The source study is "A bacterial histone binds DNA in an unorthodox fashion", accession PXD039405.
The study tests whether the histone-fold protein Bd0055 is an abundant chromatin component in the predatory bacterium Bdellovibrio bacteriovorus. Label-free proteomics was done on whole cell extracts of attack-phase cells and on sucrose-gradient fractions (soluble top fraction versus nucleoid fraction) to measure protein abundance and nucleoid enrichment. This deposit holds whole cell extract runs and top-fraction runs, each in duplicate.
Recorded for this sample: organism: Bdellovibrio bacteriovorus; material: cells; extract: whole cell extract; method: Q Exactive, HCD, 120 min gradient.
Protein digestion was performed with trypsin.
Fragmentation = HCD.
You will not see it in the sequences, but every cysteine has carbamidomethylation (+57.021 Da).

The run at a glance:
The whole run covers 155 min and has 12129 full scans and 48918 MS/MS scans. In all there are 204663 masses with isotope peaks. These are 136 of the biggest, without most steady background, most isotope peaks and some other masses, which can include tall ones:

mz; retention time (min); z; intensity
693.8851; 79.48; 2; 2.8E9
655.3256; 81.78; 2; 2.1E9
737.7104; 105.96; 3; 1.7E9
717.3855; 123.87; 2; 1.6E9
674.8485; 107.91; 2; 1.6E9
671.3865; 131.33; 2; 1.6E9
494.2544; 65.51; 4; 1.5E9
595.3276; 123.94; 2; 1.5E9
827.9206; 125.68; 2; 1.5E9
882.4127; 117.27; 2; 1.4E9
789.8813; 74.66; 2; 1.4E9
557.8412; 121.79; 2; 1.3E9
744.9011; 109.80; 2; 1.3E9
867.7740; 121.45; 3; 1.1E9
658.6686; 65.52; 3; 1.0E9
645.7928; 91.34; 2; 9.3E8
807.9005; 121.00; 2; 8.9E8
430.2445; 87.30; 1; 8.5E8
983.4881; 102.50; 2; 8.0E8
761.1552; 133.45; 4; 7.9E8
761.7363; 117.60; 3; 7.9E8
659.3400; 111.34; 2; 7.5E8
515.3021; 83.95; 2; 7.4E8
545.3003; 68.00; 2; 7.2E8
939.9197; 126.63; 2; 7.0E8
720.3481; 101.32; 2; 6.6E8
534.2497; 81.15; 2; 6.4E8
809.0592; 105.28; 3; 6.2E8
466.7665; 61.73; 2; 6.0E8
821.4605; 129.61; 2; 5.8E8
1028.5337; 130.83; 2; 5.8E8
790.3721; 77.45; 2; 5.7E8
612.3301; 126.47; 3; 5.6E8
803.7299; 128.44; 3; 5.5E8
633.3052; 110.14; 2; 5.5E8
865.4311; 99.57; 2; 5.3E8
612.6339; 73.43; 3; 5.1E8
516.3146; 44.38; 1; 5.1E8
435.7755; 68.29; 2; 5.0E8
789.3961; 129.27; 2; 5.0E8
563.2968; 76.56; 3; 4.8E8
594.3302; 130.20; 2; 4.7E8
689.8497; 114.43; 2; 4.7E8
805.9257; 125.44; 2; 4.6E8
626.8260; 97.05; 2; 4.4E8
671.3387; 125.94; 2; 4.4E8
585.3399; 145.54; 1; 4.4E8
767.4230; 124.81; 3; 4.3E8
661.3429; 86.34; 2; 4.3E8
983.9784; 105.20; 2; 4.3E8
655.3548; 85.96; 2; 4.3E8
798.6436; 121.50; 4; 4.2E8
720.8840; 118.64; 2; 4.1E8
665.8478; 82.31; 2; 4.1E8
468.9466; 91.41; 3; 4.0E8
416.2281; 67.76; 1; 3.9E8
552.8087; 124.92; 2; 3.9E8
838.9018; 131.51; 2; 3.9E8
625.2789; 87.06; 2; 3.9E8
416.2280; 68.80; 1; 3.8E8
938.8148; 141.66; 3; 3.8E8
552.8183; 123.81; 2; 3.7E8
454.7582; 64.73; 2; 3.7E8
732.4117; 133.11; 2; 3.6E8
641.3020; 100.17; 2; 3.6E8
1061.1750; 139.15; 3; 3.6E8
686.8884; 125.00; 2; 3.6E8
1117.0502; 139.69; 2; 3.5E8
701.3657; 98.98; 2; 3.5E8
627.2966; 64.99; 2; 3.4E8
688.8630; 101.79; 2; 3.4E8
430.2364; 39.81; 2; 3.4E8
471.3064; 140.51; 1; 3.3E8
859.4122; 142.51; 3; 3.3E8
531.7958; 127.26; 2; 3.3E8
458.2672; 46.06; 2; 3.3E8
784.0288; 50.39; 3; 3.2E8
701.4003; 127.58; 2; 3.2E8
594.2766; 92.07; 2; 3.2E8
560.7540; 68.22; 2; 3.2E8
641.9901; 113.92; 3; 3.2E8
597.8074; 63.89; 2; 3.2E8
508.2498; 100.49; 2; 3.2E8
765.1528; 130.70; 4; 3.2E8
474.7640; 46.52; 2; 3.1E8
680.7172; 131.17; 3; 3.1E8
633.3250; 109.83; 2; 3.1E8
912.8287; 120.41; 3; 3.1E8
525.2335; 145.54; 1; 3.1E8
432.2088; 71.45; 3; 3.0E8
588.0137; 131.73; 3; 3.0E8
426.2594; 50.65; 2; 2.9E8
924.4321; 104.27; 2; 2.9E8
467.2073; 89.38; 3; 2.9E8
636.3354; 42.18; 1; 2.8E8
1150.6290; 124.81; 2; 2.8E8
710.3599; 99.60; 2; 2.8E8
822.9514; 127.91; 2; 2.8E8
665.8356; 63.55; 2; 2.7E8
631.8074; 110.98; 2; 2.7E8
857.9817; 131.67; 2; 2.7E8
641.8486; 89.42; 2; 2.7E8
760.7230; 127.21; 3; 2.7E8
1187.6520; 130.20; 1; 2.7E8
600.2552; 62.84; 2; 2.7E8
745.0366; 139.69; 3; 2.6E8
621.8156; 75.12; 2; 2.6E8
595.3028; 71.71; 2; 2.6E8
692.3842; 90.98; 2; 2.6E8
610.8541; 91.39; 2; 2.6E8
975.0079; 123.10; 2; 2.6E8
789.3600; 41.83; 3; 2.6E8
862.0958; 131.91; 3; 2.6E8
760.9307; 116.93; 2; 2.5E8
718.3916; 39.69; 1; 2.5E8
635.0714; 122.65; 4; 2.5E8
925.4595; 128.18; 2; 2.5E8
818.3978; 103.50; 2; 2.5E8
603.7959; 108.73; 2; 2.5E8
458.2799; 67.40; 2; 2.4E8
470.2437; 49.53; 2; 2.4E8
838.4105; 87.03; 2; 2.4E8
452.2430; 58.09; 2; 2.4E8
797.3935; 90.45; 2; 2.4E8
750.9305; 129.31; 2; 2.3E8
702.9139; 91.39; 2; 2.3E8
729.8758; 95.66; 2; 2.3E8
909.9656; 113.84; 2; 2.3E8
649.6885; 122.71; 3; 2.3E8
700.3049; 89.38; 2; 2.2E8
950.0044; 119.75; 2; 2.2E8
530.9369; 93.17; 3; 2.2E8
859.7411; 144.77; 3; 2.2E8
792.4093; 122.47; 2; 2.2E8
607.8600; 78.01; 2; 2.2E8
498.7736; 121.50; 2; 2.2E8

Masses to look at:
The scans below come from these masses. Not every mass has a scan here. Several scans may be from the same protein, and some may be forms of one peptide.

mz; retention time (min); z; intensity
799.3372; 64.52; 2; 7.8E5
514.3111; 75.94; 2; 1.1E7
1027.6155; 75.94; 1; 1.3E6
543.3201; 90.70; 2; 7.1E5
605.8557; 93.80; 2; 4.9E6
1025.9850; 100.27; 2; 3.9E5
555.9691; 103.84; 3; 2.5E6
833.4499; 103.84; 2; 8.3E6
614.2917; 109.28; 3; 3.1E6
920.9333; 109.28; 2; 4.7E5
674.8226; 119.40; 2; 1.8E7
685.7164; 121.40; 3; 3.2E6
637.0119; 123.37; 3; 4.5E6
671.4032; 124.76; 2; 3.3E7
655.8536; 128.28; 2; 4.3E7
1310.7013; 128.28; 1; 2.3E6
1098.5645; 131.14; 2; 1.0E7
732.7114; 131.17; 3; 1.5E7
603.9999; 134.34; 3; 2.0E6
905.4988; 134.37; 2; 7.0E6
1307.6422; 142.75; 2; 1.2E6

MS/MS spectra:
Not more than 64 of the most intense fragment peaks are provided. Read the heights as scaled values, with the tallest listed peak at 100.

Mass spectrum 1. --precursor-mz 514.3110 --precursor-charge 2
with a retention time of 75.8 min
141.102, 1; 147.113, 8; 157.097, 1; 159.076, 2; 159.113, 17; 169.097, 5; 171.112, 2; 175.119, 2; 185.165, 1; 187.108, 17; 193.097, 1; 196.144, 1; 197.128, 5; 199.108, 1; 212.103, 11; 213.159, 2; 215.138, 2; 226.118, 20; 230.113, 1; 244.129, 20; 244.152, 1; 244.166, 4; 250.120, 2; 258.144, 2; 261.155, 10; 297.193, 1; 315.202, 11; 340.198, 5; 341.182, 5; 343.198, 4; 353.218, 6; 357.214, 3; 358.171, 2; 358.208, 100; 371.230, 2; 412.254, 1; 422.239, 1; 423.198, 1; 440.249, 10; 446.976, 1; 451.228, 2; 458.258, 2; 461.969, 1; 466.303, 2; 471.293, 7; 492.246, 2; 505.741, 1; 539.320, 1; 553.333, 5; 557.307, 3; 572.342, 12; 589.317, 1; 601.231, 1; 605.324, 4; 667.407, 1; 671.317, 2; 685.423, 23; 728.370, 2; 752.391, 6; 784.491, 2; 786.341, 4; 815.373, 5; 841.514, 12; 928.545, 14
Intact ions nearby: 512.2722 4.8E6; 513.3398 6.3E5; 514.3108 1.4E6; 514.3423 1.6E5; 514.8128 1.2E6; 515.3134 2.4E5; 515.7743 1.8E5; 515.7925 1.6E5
Identified fragments: y1 +K = 147.113 | y2 +N = 261.155 | y3 +P = 358.208 | y4 +I = 471.293 | y5 +T = 572.342 | y6 +L = 685.423 | y7 +V = 784.491 | y8 +G = 841.514 | y9 +S = 928.545 | b2 +VS = 187.108 | b3 +G = 244.129 | b4 +V = 343.198 | y3-H2O = 340.198 | y3-NH3 = 341.182 | y6-H2O = 667.407 | y8-H2O(2+) = 412.254 | b2-H2O = 169.097 | b3-H2O = 226.118 | b6-H2O = 539.320 | a2 = 159.113 | a4 = 315.202 | int. GV = 157.097 | int. VL-CO = 185.165 | int. LT-H2O = 197.128 | int. PN = 212.103 | int. VL = 213.159 | int. LT = 215.138 | int. SGVL = 357.214 | int. GVLT = 371.230
Peptide matches:
* VSGVLTIPNK (99%)

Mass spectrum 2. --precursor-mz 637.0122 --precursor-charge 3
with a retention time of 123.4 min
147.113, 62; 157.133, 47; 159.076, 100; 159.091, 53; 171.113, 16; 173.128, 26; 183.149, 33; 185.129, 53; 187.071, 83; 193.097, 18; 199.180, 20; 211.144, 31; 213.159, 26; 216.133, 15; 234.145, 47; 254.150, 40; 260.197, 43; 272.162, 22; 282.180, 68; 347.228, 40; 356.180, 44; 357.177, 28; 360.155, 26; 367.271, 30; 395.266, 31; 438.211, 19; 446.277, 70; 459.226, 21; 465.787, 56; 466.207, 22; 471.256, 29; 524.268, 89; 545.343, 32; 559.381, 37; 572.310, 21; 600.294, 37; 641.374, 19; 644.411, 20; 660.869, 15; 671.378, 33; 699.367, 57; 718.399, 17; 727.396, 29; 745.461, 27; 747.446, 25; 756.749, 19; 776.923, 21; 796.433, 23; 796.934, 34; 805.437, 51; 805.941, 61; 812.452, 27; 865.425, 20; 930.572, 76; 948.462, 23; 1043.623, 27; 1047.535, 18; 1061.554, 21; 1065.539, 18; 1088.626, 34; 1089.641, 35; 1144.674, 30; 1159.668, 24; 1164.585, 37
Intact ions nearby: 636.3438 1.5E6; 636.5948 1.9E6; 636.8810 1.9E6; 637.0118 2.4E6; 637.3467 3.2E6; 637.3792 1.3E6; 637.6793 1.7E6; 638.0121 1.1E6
Identified fragments: y1 +K = 147.113 | y2 +L = 260.197 | y3 +W = 446.277 | y4 +V = 545.343 | y5 +V = 644.411 | y6 +T = 745.461 | y9 +GQL = 1043.623 | y10 +T = 1144.674 | y11(2+) +H = 641.374 | y13(2+) +DG = 727.396 | y14(2+) +V = 776.923 | y15(2+) +G = 805.437 | b2 +DA = 187.071 | b4 +LG = 357.177 | y12-H2O(2+) = 660.869 | y15-H2O(2+) = 796.433 | y15-NH3(2+) = 796.934 | a2 = 159.076 | a3 = 272.162 | imm. W = 159.091 | y15(2+)+i = 805.941
Peptide matches:
* DALGVDGHTGQLTVVWLK (99%)

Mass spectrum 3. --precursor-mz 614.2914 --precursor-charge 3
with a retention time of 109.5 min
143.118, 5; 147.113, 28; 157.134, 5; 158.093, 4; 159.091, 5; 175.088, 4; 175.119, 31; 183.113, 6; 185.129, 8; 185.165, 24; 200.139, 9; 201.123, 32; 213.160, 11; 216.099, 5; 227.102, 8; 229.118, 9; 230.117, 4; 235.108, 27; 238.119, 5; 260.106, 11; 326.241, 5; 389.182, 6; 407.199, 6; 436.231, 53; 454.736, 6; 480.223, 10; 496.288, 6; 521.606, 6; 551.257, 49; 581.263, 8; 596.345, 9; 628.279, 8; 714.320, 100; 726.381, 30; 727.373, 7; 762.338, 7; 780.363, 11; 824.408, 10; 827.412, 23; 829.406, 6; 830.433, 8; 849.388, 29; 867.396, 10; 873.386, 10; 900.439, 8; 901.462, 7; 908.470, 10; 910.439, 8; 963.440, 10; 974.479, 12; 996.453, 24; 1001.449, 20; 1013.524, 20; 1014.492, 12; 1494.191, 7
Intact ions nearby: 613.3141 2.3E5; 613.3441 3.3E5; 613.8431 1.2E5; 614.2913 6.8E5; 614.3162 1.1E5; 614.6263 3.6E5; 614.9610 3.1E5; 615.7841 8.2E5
Identified fragments: y1 +R = 175.119 | y3 +FN = 436.231 | y4 +D = 551.257 | y5 +Y = 714.320 | y6 +L = 827.412 | y7 +F = 974.479 | b4 = 480.223 | b5 +T = 581.263 | b7 +QA = 780.363 | b8 +S = 867.396 | y1-NH3 = 158.093 | b8-H2O = 849.388 | b9-H2O = 996.453 | int. SF = 235.108
Peptide matches:
* DNIHTQASFLYDFNR (99%)

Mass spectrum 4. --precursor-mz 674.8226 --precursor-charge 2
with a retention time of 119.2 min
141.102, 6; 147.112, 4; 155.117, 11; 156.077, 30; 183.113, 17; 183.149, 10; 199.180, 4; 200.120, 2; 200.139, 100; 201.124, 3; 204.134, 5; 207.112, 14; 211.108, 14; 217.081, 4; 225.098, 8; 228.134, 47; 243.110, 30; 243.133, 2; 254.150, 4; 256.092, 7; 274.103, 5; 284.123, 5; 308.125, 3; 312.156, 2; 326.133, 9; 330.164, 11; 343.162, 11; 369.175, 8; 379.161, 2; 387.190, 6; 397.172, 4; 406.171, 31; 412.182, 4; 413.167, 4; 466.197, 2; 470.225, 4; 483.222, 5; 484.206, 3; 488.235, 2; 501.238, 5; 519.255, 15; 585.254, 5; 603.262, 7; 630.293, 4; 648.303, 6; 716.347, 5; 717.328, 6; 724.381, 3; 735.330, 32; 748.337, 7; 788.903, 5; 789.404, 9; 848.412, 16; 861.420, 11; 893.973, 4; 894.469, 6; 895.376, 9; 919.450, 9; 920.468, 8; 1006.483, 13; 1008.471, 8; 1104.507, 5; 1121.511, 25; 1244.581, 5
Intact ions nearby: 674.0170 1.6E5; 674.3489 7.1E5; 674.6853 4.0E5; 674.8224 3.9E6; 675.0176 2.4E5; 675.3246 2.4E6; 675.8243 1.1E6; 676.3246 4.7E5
Identified fragments: y1 +H = 156.077 | y2 +S = 243.110 | y3 +Y = 406.171 | y4 +I = 519.255 | y5 +E = 648.303 | y6 +S = 735.330 | y7 +L = 848.412 | y8 +A = 919.450 | y9 +S = 1006.483 | y10 +D = 1121.511 | b2 +NL = 228.134 | b3 +D = 343.162 | y2-H2O = 225.098 | y5-H2O = 630.293 | b2-NH3 = 211.108 | b3-NH3 = 326.133 | b4-H2O = 412.182 | b4-NH3 = 413.167 | b5-H2O = 483.222 | b5-NH3 = 484.206 | a2 = 200.139 | int. LS-H2O = 183.113 | int. LS = 201.124 | int. SE = 217.081 | int. EI = 243.133 | int. DSA-H2O = 256.092 | int. DSA = 274.103 | int. LSE-H2O = 312.156 | int. LSE = 330.164 | int. LDSA = 387.190
Peptide matches:
* NLDSALSEIYSH (99%)

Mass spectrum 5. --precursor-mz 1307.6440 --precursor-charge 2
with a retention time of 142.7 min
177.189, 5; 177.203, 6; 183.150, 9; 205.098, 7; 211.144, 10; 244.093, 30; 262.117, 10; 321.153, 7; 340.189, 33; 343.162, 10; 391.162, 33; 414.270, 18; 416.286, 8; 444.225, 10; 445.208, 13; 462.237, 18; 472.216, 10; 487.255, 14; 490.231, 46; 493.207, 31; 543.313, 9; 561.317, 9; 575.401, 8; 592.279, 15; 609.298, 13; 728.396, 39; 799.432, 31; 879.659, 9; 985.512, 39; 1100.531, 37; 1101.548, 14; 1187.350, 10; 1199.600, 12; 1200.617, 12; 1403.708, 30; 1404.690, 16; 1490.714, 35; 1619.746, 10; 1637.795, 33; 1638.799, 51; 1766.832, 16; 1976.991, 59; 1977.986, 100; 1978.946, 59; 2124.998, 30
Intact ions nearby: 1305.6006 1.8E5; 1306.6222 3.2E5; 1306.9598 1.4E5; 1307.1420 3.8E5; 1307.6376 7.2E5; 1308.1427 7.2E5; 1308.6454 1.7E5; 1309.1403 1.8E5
Identified fragments: y4 = 414.270 | y5 +E = 543.313 | y7 +GQ = 728.396 | y8 +A = 799.432 | y9 +W = 985.512 | y10 +D = 1100.531 | y11 +V = 1199.600 | y13 +GF = 1403.708 | y14 +S = 1490.714 | y15 +F = 1637.795 | y16 +E = 1766.832 | y18 +PL = 1976.991 | b2 +FG = 205.098 | b3 +G = 262.117 | b4 +E = 391.162 | b5 +V = 490.231 | b5-H2O = 472.216 | a5 = 462.237 | int. PL-CO = 183.150 | int. PL = 211.144 | int. GGE = 244.093 | int. PLE = 340.189 | int. GGEV = 343.162 | int. FPLE = 487.255 | y15+i = 1638.799 | y18+i = 1977.986
Peptide matches:
* FGGEVFPLEFSGFVDWAGQEGPLK picked at isotope +1 (99%)

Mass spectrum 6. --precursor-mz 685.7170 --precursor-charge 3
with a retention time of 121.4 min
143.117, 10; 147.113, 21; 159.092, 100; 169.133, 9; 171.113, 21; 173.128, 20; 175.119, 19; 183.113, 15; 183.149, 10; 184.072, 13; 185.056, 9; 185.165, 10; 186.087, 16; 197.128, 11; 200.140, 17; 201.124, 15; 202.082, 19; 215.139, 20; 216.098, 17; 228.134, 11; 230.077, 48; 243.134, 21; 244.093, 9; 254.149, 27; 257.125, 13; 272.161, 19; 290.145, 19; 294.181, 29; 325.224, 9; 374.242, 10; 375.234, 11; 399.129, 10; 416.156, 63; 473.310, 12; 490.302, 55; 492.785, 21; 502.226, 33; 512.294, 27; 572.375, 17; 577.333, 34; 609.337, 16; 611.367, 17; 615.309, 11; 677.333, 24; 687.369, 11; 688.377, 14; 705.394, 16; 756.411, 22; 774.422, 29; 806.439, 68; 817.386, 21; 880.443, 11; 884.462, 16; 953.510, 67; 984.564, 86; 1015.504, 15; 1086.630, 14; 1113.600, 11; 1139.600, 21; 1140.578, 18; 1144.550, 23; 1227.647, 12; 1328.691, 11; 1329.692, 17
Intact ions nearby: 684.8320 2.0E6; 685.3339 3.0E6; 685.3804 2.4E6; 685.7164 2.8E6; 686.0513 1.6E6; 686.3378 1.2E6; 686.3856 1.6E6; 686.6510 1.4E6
Identified fragments: y1 +R = 175.119 | y3 +LS = 375.234 | y4 +H = 512.294 | y5 +V = 611.367 | y6 +Y = 774.422 | y8 +PI = 984.564 | y8(2+) = 492.785 | y9 +E = 1113.600 | y10 +N = 1227.647 | y11 +T = 1328.691 | b2 +VA = 171.113 | b3 +T = 272.161 | y6-H2O = 756.411 | b3-H2O = 254.149 | a2 = 143.117 | y11+i = 1329.692
Peptide matches:
* VATVLELTNEPIYVHLSR picked at isotope +1 (99%)

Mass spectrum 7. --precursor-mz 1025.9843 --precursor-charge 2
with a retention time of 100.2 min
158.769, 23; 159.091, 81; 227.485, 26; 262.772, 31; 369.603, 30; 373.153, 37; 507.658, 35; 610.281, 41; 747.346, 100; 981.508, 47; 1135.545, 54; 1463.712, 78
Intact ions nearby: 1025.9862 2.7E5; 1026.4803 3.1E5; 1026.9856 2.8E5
Identified fragments: y5 = 610.281 | y6 +H = 747.346 | y9 +QFL = 1135.545 | y12 +TNI = 1463.712 | b3 +ADW = 373.153 | imm. W = 159.091
Peptide matches:
* ADWSQTNIQFLHGNEYK (90%)

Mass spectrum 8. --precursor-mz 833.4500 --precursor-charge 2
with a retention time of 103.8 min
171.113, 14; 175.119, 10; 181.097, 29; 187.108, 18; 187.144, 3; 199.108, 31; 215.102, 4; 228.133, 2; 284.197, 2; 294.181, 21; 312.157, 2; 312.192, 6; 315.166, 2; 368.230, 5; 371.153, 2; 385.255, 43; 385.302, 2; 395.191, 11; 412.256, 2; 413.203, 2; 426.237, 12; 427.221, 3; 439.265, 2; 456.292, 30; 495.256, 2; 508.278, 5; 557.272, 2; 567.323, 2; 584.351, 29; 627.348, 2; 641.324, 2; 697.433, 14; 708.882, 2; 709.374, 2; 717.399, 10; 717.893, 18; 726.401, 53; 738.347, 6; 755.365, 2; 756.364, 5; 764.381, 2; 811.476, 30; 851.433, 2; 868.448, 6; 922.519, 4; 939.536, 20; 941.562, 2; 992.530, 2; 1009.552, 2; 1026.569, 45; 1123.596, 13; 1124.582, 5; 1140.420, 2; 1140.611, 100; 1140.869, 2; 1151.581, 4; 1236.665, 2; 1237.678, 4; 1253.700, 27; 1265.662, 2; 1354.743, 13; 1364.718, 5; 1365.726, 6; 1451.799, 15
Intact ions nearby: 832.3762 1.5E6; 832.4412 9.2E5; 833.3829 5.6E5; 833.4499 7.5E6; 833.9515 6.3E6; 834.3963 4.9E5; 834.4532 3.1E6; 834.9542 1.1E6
Identified fragments: y1 +R = 175.119 | y3 +PL = 385.255 | y4 +A = 456.292 | y5 +Q = 584.351 | y6 +I = 697.433 | y7 +N = 811.476 | y8 +Q = 939.536 | y9 +S = 1026.569 | y10 +N = 1140.611 | y11 +I = 1253.700 | y11(2+) = 627.348 | y12 +T = 1354.743 | y13 +P = 1451.799 | y13(2+) = 726.401 | b2 +DV = 215.102 | b3 +P = 312.157 | b4 +T = 413.203 | y3-NH3 = 368.230 | y4-NH3 = 439.265 | y5-NH3 = 567.323 | y11-NH3 = 1236.665 | y13-H2O(2+) = 717.399 | y13-NH3(2+) = 717.893 | b4-H2O = 395.191 | b5-H2O = 508.278 | a2 = 187.108 | int. PT-CO = 171.113 | int. PT-H2O = 181.097 | int. PT = 199.108 | int. IN = 228.133 | int. PTI-H2O = 294.181 | int. PTI = 312.192 | int. INS = 315.166 | int. PTIN = 426.237 | int. PTINSQ = 641.324
Peptide matches:
* DVPTINSQNIQAPLR (99%)

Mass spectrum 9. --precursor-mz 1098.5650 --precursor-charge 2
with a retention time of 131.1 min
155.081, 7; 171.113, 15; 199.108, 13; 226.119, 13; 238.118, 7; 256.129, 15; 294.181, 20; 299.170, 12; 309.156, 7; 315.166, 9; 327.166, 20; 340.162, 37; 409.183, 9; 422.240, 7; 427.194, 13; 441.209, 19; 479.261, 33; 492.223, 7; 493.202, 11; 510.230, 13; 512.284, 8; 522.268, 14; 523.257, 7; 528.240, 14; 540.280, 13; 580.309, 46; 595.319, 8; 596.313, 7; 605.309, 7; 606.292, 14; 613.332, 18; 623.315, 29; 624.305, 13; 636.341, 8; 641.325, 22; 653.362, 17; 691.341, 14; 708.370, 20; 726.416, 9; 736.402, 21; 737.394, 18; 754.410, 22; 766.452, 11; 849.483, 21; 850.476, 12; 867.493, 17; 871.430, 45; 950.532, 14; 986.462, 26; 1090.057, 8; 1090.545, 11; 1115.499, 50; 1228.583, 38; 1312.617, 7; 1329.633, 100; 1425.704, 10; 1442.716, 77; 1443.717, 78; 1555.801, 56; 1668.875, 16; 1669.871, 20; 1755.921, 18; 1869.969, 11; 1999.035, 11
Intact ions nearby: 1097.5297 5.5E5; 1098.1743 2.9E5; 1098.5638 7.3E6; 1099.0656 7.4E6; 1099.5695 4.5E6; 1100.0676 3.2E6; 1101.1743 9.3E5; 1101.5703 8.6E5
Identified fragments: y2 +FK = 294.181 | y3 +Q = 422.240 | y4 +G = 479.261 | y5 +T = 580.309 | y6 +Q = 708.370 | y7 +Y = 871.430 | y8 +D = 986.462 | y9 +E = 1115.499 | y10 +I = 1228.583 | y11 +T = 1329.633 | y12 +L = 1442.716 | y13 +L = 1555.801 | y14 +L = 1668.875 | y15 +S = 1755.921 | y16 +N = 1869.969 | b2 +TP = 199.108 | b3 +G = 256.129 | b4 +A = 327.166 | b5 +N = 441.209 | b6 +S = 528.240 | b7 +L = 641.325 | b8 +L = 754.410 | b9 +L = 867.493 | y6-NH3 = 691.341 | y11-NH3 = 1312.617 | b3-H2O = 238.118 | b4-H2O = 309.156 | b6-H2O = 510.230 | b7-H2O = 623.315 | b7-NH3 = 624.305 | b8-H2O = 736.402 | b9-H2O = 849.483 | b10-H2O = 950.532 | a2 = 171.113 | a4 = 299.170 | a7 = 613.332 | a8 = 726.416 | parent-NH3(2+) = 1090.057 | int. PG = 155.081 | int. PGA = 226.119 | int. NSL = 315.166 | int. PGAN = 340.162 | int. PGANS = 427.194 | int. PGANSL = 540.280 | y12+i = 1443.717 | y14+i = 1669.871
Peptide matches:
* TPGANSLLLTIEDYQTGQFK (99%)

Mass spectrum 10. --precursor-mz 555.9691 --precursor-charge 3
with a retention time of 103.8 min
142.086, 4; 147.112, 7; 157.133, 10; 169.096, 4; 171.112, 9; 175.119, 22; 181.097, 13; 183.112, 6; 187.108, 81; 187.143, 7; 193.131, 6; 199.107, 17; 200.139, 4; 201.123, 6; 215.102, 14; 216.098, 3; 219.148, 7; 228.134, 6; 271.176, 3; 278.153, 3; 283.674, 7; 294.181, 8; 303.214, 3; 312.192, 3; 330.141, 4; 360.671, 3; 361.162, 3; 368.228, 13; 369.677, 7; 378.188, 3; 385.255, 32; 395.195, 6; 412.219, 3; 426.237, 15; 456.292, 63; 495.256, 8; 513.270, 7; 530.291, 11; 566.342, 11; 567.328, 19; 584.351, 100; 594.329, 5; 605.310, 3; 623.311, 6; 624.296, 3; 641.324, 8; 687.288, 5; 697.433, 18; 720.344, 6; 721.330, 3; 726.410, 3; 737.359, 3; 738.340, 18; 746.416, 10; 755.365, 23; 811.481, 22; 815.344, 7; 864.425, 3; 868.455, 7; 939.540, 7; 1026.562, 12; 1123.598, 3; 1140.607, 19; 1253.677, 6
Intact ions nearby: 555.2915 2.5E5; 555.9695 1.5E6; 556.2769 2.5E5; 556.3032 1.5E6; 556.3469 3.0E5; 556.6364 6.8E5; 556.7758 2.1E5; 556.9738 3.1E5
Same neutral mass as scan 8, in a different charge state and at about the same time. The peaks in common include scan 8's y5, y6, y7, y8, y9, y10, y11 and y13(2+).
Identified fragments: y1 +R = 175.119 | y3 +PL = 385.255 | y3(2+) = 193.131 | y4 +A = 456.292 | y5 +Q = 584.351 | y6 +I = 697.433 | y7 +N = 811.481 | y8 +Q = 939.540 | y9 +S = 1026.562 | y10 +N = 1140.607 | y11 +I = 1253.677 | y13(2+) +PT = 726.410 | b2 +DV = 215.102 | y2-NH3 = 271.176 | y3-NH3 = 368.228 | y5-NH3 = 567.328 | y10-NH3 = 1123.598 | b4-H2O = 395.195 | b6-NH3 = 623.311 | a2 = 187.108 | int. AP = 169.096 | int. PT-CO = 171.112 | int. PT-H2O = 181.097 | int. PT = 199.107 | int. IN-CO = 200.139 | int. SQ = 216.098 | int. IN = 228.134 | int. PTI-H2O = 294.181 | int. PTI = 312.192 | int. NSQ = 330.141 | int. PTIN = 426.237 | int. PTINS = 513.270 | int. PTINSQ = 641.324
Peptide matches:
* DVPTINSQNIQAPLR (99%)

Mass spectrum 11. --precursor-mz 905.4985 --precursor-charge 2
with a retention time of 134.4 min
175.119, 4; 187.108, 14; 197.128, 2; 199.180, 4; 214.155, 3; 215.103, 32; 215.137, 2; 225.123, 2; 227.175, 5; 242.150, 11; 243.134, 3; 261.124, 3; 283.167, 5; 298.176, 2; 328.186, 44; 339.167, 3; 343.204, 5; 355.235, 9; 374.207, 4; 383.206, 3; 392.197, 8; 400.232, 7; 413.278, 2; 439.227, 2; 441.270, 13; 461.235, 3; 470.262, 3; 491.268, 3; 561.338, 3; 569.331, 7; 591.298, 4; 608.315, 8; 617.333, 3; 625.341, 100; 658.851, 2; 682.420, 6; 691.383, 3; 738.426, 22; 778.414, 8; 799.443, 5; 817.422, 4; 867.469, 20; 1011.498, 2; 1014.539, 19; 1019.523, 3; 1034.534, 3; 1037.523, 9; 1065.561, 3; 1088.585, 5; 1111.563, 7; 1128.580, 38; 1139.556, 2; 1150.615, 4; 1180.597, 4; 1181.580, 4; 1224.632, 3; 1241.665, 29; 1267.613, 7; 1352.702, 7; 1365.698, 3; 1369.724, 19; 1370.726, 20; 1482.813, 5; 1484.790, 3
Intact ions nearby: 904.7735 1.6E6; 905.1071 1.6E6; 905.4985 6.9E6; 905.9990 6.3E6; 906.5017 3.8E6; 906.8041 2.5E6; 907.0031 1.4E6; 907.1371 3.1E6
Identified fragments: y1 +R = 175.119 | y4 +GPA = 400.232 | y6 +PQ = 625.341 | y7 +I = 738.426 | y8 +E = 867.469 | y9 +F = 1014.539 | y10 +N = 1128.580 | y11 +L = 1241.665 | y12 +Q = 1369.724 | y13 +L = 1482.813 | b2 +DV = 215.103 | b3 +L = 328.186 | b4 +L = 441.270 | b5 +Q = 569.331 | b6 +L = 682.420 | y4-NH3 = 383.206 | y6-NH3 = 608.315 | y10-NH3 = 1111.563 | y11-NH3 = 1224.632 | y12-NH3 = 1352.702 | a2 = 187.108 | a4 = 413.278 | int. LL-CO = 199.180 | int. LQ-CO = 214.155 | int. EI-CO = 215.137 | int. EI-H2O = 225.123 | int. LL = 227.175 | int. LQ = 242.150 | int. EI = 243.134 | int. LLQ = 355.235 | y12+i = 1370.726
Peptide matches:
* DVLLQLNFEIPQGPAR (99%)

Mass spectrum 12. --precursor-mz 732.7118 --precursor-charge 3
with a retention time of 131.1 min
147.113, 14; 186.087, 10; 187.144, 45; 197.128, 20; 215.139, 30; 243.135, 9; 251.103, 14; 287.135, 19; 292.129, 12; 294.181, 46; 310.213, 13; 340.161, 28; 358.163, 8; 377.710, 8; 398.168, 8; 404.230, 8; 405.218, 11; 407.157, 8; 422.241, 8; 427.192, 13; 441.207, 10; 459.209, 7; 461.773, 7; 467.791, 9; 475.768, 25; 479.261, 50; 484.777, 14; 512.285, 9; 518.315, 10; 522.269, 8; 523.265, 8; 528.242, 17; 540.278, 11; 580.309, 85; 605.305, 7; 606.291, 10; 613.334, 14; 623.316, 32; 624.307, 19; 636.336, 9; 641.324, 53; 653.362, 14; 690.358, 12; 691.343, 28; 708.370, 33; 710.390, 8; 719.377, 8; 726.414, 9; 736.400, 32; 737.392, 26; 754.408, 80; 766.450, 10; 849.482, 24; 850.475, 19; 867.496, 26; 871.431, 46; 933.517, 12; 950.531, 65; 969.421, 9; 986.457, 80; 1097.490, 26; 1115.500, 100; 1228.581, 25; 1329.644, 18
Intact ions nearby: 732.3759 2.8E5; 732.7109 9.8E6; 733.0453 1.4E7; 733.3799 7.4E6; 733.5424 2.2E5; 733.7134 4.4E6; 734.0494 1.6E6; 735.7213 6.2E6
Same neutral mass as scan 9, in a different charge state and at about the same time. Shared peaks include that scan's y4, y5, y6, y7, y8, y9, y10 and y11.
Identified fragments: y1 +K = 147.113 | y2 +F = 294.181 | y3 +Q = 422.241 | y4 +G = 479.261 | y5 +T = 580.309 | y6 +Q = 708.370 | y7 +Y = 871.431 | y8 +D = 986.457 | y9 +E = 1115.500 | y10 +I = 1228.581 | y11 +T = 1329.644 | b5 = 441.207 | b6 +S = 528.242 | b7 +L = 641.324 | b8 +L = 754.408 | b9 +L = 867.496 | y3-H2O = 404.230 | y3-NH3 = 405.218 | y6-H2O = 690.358 | y6-NH3 = 691.343 | y8-NH3 = 969.421 | y9-H2O = 1097.490 | b7-H2O = 623.316 | b8-H2O = 736.400 | b8-NH3 = 737.392 | b9-H2O = 849.482 | b9-NH3 = 850.475 | b10-H2O = 950.531 | a7 = 613.334 | a8 = 726.414 | int. AN = 186.087 | int. LT-CO = 187.144 | int. LT-H2O = 197.128 | int. LT = 215.139 | int. IE = 243.135 | int. QTG = 287.135 | int. YQ = 292.129 | int. PGAN = 340.161 | int. IED = 358.163 | int. DYQ = 407.157 | int. PGANS = 427.192 | int. TIED = 459.209 | int. PGANSL = 540.278
Peptide matches:
* TPGANSLLLTIEDYQTGQFK (99%)

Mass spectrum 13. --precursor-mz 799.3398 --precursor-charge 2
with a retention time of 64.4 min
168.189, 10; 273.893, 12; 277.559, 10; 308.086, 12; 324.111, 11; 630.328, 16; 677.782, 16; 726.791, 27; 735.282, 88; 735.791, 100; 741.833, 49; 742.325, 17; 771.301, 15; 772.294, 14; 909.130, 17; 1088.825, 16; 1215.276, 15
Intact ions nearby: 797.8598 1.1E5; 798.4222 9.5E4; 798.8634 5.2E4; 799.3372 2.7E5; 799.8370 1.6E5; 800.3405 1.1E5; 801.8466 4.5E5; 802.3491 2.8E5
Identified fragments: -
Peptide matches: no confident match

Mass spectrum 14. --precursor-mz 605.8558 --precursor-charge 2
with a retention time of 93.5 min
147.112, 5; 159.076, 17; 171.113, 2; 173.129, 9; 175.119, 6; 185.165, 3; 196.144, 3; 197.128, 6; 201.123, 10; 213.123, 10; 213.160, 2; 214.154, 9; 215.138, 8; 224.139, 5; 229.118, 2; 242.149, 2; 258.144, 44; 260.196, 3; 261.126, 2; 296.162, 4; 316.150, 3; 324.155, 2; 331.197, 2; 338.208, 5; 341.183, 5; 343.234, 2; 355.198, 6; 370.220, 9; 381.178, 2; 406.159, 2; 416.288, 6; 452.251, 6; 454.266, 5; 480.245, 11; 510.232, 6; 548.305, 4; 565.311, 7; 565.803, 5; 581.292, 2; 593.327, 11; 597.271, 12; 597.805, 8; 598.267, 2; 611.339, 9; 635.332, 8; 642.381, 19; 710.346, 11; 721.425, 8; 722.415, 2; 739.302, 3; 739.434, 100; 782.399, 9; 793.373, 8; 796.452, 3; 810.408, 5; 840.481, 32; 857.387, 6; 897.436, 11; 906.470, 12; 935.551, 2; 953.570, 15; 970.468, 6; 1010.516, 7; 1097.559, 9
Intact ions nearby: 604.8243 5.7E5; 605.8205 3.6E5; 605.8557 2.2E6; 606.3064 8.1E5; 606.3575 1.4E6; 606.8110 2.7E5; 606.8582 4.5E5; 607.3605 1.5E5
Identified fragments: y1 +K = 147.112 | y2 +L = 260.196 | y4 +GV = 416.288 | y6 +PE = 642.381 | y7 +P = 739.434 | y7(2+) = 370.220 | y8 +T = 840.481 | y9 +L = 953.570 | b2 +TG = 159.076 | b3 +V = 258.144 | y7-H2O = 721.425 | y9-H2O = 935.551 | b5-H2O = 454.266 | int. VL-CO = 185.165 | int. LT-H2O = 197.128 | int. VL = 213.160 | int. LT = 215.138 | int. TPP = 296.162 | int. PPE = 324.155 | int. PPEG = 381.178 | int. PPEGV = 480.245 | int. PPEGVL = 593.327
Peptide matches:
* TGVLTPPEGVLK (99%)

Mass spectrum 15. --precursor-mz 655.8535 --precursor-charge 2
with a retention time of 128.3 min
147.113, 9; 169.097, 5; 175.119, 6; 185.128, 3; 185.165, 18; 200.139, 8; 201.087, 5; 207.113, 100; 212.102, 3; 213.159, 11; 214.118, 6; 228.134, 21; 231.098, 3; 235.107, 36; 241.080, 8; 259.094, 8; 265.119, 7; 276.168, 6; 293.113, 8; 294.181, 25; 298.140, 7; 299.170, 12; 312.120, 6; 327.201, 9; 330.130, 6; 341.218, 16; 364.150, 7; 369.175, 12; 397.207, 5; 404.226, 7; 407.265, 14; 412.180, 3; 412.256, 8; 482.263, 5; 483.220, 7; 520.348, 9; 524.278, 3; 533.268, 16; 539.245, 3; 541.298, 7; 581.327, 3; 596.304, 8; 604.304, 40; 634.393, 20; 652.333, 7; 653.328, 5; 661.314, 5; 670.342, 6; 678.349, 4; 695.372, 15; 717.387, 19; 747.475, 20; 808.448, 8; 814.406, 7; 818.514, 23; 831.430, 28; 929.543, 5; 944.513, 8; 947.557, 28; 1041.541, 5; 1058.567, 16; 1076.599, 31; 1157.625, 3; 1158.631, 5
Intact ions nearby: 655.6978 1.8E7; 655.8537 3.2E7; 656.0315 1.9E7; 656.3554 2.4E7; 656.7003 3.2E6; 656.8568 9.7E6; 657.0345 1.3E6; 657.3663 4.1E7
Identified fragments: y1 +K = 147.113 | y2 +F = 294.181 | y3 +L = 407.265 | y4 +L = 520.348 | y5 +N = 634.393 | y6 +L = 747.475 | y7 +A = 818.514 | y8 +E = 947.557 | y9 +E = 1076.599 | b2 +AY = 235.107 | b3 +E = 364.150 | y8-H2O = 929.543 | a2 = 207.113 | int. AL = 185.128 | int. LN-CO = 200.139 | int. EA = 201.087 | int. LN = 228.134 | int. EE-CO = 231.098 | int. EE-H2O = 241.080 | int. EE = 259.094 | int. YE-CO = 265.119 | int. YE = 293.113 | int. ALN = 299.170 | int. EEA-H2O = 312.120 | int. EEA = 330.130 | int. LNL = 341.218 | int. ALNL = 412.256
Peptide matches:
* AYEEALNLLFK (99%)
Another precursor seems to contribute: VINPAEAIVNLNLAEQTR [z=3] - y1 = 175.119 | b2 = 213.159 | y2 = 276.168 | b3 = 327.201 | y3 = 404.226 | y4 = 533.268 | y5 = 604.304 | b7 = 695.372 | y6 = 717.387 | y7 = 831.430 | y8 = 944.513 | y10 = 1157.625

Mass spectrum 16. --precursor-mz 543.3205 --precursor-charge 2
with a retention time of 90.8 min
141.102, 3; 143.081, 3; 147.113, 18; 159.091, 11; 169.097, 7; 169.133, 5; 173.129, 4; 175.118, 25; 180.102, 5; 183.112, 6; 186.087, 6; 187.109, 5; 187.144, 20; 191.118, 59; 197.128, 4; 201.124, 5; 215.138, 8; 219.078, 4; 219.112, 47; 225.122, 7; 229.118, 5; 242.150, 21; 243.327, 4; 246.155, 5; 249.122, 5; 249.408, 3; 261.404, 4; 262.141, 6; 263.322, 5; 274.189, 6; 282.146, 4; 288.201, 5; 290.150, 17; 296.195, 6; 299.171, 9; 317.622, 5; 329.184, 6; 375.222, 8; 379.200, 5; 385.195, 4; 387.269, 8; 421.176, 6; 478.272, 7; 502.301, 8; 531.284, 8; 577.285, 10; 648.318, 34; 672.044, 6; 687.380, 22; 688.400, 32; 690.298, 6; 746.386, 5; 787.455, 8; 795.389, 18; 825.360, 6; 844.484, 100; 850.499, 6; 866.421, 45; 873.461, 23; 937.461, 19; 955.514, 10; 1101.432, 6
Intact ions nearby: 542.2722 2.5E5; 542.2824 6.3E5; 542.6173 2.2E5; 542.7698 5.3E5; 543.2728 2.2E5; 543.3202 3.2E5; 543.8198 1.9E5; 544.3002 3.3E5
Identified fragments: y1 +R = 175.118 | y2 +V = 274.189 | y3 +L = 387.269 | y4 +D = 502.301 | y6 +SV = 688.400 | y7 +V = 787.455 | y8 +G = 844.484 | b2 +LQ = 242.150 | b3 +G = 299.171 | y9-NH3 = 955.514 | y9-NH3(2+) = 478.272 | b2-NH3 = 225.122 | b3-NH3 = 282.146
Peptide matches:
* LQGVSVDLVR (99%)

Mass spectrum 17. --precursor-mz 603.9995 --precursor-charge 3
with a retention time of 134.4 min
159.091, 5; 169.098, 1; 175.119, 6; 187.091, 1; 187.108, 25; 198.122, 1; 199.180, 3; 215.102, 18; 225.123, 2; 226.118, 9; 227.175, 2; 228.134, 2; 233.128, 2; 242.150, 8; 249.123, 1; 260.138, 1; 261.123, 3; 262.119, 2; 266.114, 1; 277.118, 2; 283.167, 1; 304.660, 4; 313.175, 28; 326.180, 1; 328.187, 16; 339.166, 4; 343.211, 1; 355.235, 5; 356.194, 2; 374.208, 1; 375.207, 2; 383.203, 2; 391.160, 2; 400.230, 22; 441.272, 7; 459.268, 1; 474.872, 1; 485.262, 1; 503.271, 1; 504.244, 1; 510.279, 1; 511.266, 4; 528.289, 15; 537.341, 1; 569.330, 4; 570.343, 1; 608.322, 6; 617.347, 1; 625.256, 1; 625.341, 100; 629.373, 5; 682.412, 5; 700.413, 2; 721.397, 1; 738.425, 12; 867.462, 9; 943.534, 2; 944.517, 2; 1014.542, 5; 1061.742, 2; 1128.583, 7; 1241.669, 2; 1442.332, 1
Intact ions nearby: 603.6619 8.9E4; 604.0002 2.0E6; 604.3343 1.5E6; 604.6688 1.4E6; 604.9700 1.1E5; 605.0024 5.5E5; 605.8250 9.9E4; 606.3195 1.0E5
The same neutral mass as scan 11, in a different charge state and at about the same time. Shared peaks include scan 11's y1, y4, y6, y7, y8, y9, y10 and y11.
Identified fragments: y1 +R = 175.119 | y3 +PA = 343.211 | y4 +G = 400.230 | y5 +Q = 528.289 | y6 +P = 625.341 | y6(2+) = 313.175 | y7 +I = 738.425 | y8 +E = 867.462 | y9 +F = 1014.542 | y10 +N = 1128.583 | y11 +L = 1241.669 | b2 +DV = 215.102 | b3 +L = 328.187 | b4 +L = 441.272 | b5 +Q = 569.330 | b6 +L = 682.412 | b8 +NF = 943.534 | y3-NH3 = 326.180 | y4-NH3 = 383.203 | y5-NH3 = 511.266 | y6-NH3 = 608.322 | y6-NH3(2+) = 304.660 | y7-NH3 = 721.397 | a2 = 187.108 | int. PA = 169.098 | int. PQ-CO = 198.122 | int. LL-CO = 199.180 | int. PQ = 226.118 | int. LL = 227.175 | int. LN = 228.134 | int. LQ = 242.150 | int. FE-CO = 249.123 | int. NF = 262.119 | int. FE = 277.118 | int. LLQ = 355.235 | int. QLN = 356.194 | int. NFE = 391.160 | int. LNFE = 504.244
Peptide matches:
* DVLLQLNFEIPQGPAR (99%)

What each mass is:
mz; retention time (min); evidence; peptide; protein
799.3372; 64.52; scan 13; no label; -
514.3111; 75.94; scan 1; VSGVLTIPNK; Lipoprotein (Q6MN20)
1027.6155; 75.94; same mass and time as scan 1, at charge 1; VSGVLTIPNK; Lipoprotein (Q6MN20)
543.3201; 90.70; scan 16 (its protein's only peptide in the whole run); LQGVSVDLVR; Putative transporter (Q6MQH8) (rests on one peptide)
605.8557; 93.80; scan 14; TGVLTPPEGVLK; Putative membrane protein (Q6MIA8)
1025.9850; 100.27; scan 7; ADWSQTNIQFLHGNEYK; Putative membrane protein (Q6MIA8)
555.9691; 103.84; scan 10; DVPTINSQNIQAPLR; Lipoprotein (Q6MN20)
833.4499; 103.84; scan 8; DVPTINSQNIQAPLR; Lipoprotein (Q6MN20)
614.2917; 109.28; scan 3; DNIHTQASFLYDFNR; Putative membrane protein (Q6MIA8)
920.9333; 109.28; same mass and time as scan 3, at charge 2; DNIHTQASFLYDFNR; Putative membrane protein (Q6MIA8)
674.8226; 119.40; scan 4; NLDSALSEIYSH; Lipoprotein (Q6MN20)
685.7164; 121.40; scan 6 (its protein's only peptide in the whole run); VATVLELTNEPIYVHLSR picked at isotope +1; Putative transporter (Q6MQH8) (rests on one peptide)
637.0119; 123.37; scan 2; DALGVDGHTGQLTVVWLK; Putative membrane protein (Q6MIA8)
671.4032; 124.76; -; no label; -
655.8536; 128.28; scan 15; AYEEALNLLFK; Lipoprotein (Q6MN20)
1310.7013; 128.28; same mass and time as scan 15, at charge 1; AYEEALNLLFK; Lipoprotein (Q6MN20)
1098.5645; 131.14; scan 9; TPGANSLLLTIEDYQTGQFK; Lipoprotein (Q6MN20)
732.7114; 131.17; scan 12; TPGANSLLLTIEDYQTGQFK; Lipoprotein (Q6MN20)
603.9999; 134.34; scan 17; DVLLQLNFEIPQGPAR; Putative membrane protein (Q6MIA8)
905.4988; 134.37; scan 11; DVLLQLNFEIPQGPAR; Putative membrane protein (Q6MIA8)
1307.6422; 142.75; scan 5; FGGEVFPLEFSGFVDWAGQEGPLK picked at isotope +1; Putative membrane protein (Q6MIA8)

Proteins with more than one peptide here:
- Scans 1, 4, 8, 9, 10, 12 and 15: 5 peptides of Lipoprotein (Bd1443, Q6MN20). These scans cover residues 28-42, 89-108, 114-123 and 151-173 of its 173 residues.
- Scans 2, 3, 5, 7, 11, 14 and 17: 6 peptides of Putative membrane protein (Bd3258, Q6MIA8). These scans cover residues 32-48, 103-130, 157-174 and 176-214 of its 253 residues.
- Scans 6 and 16: 2 peptides of Putative transporter (Bd0489, Q6MQH8). These scans cover residues 41-50 and 194-211 of its 254 residues.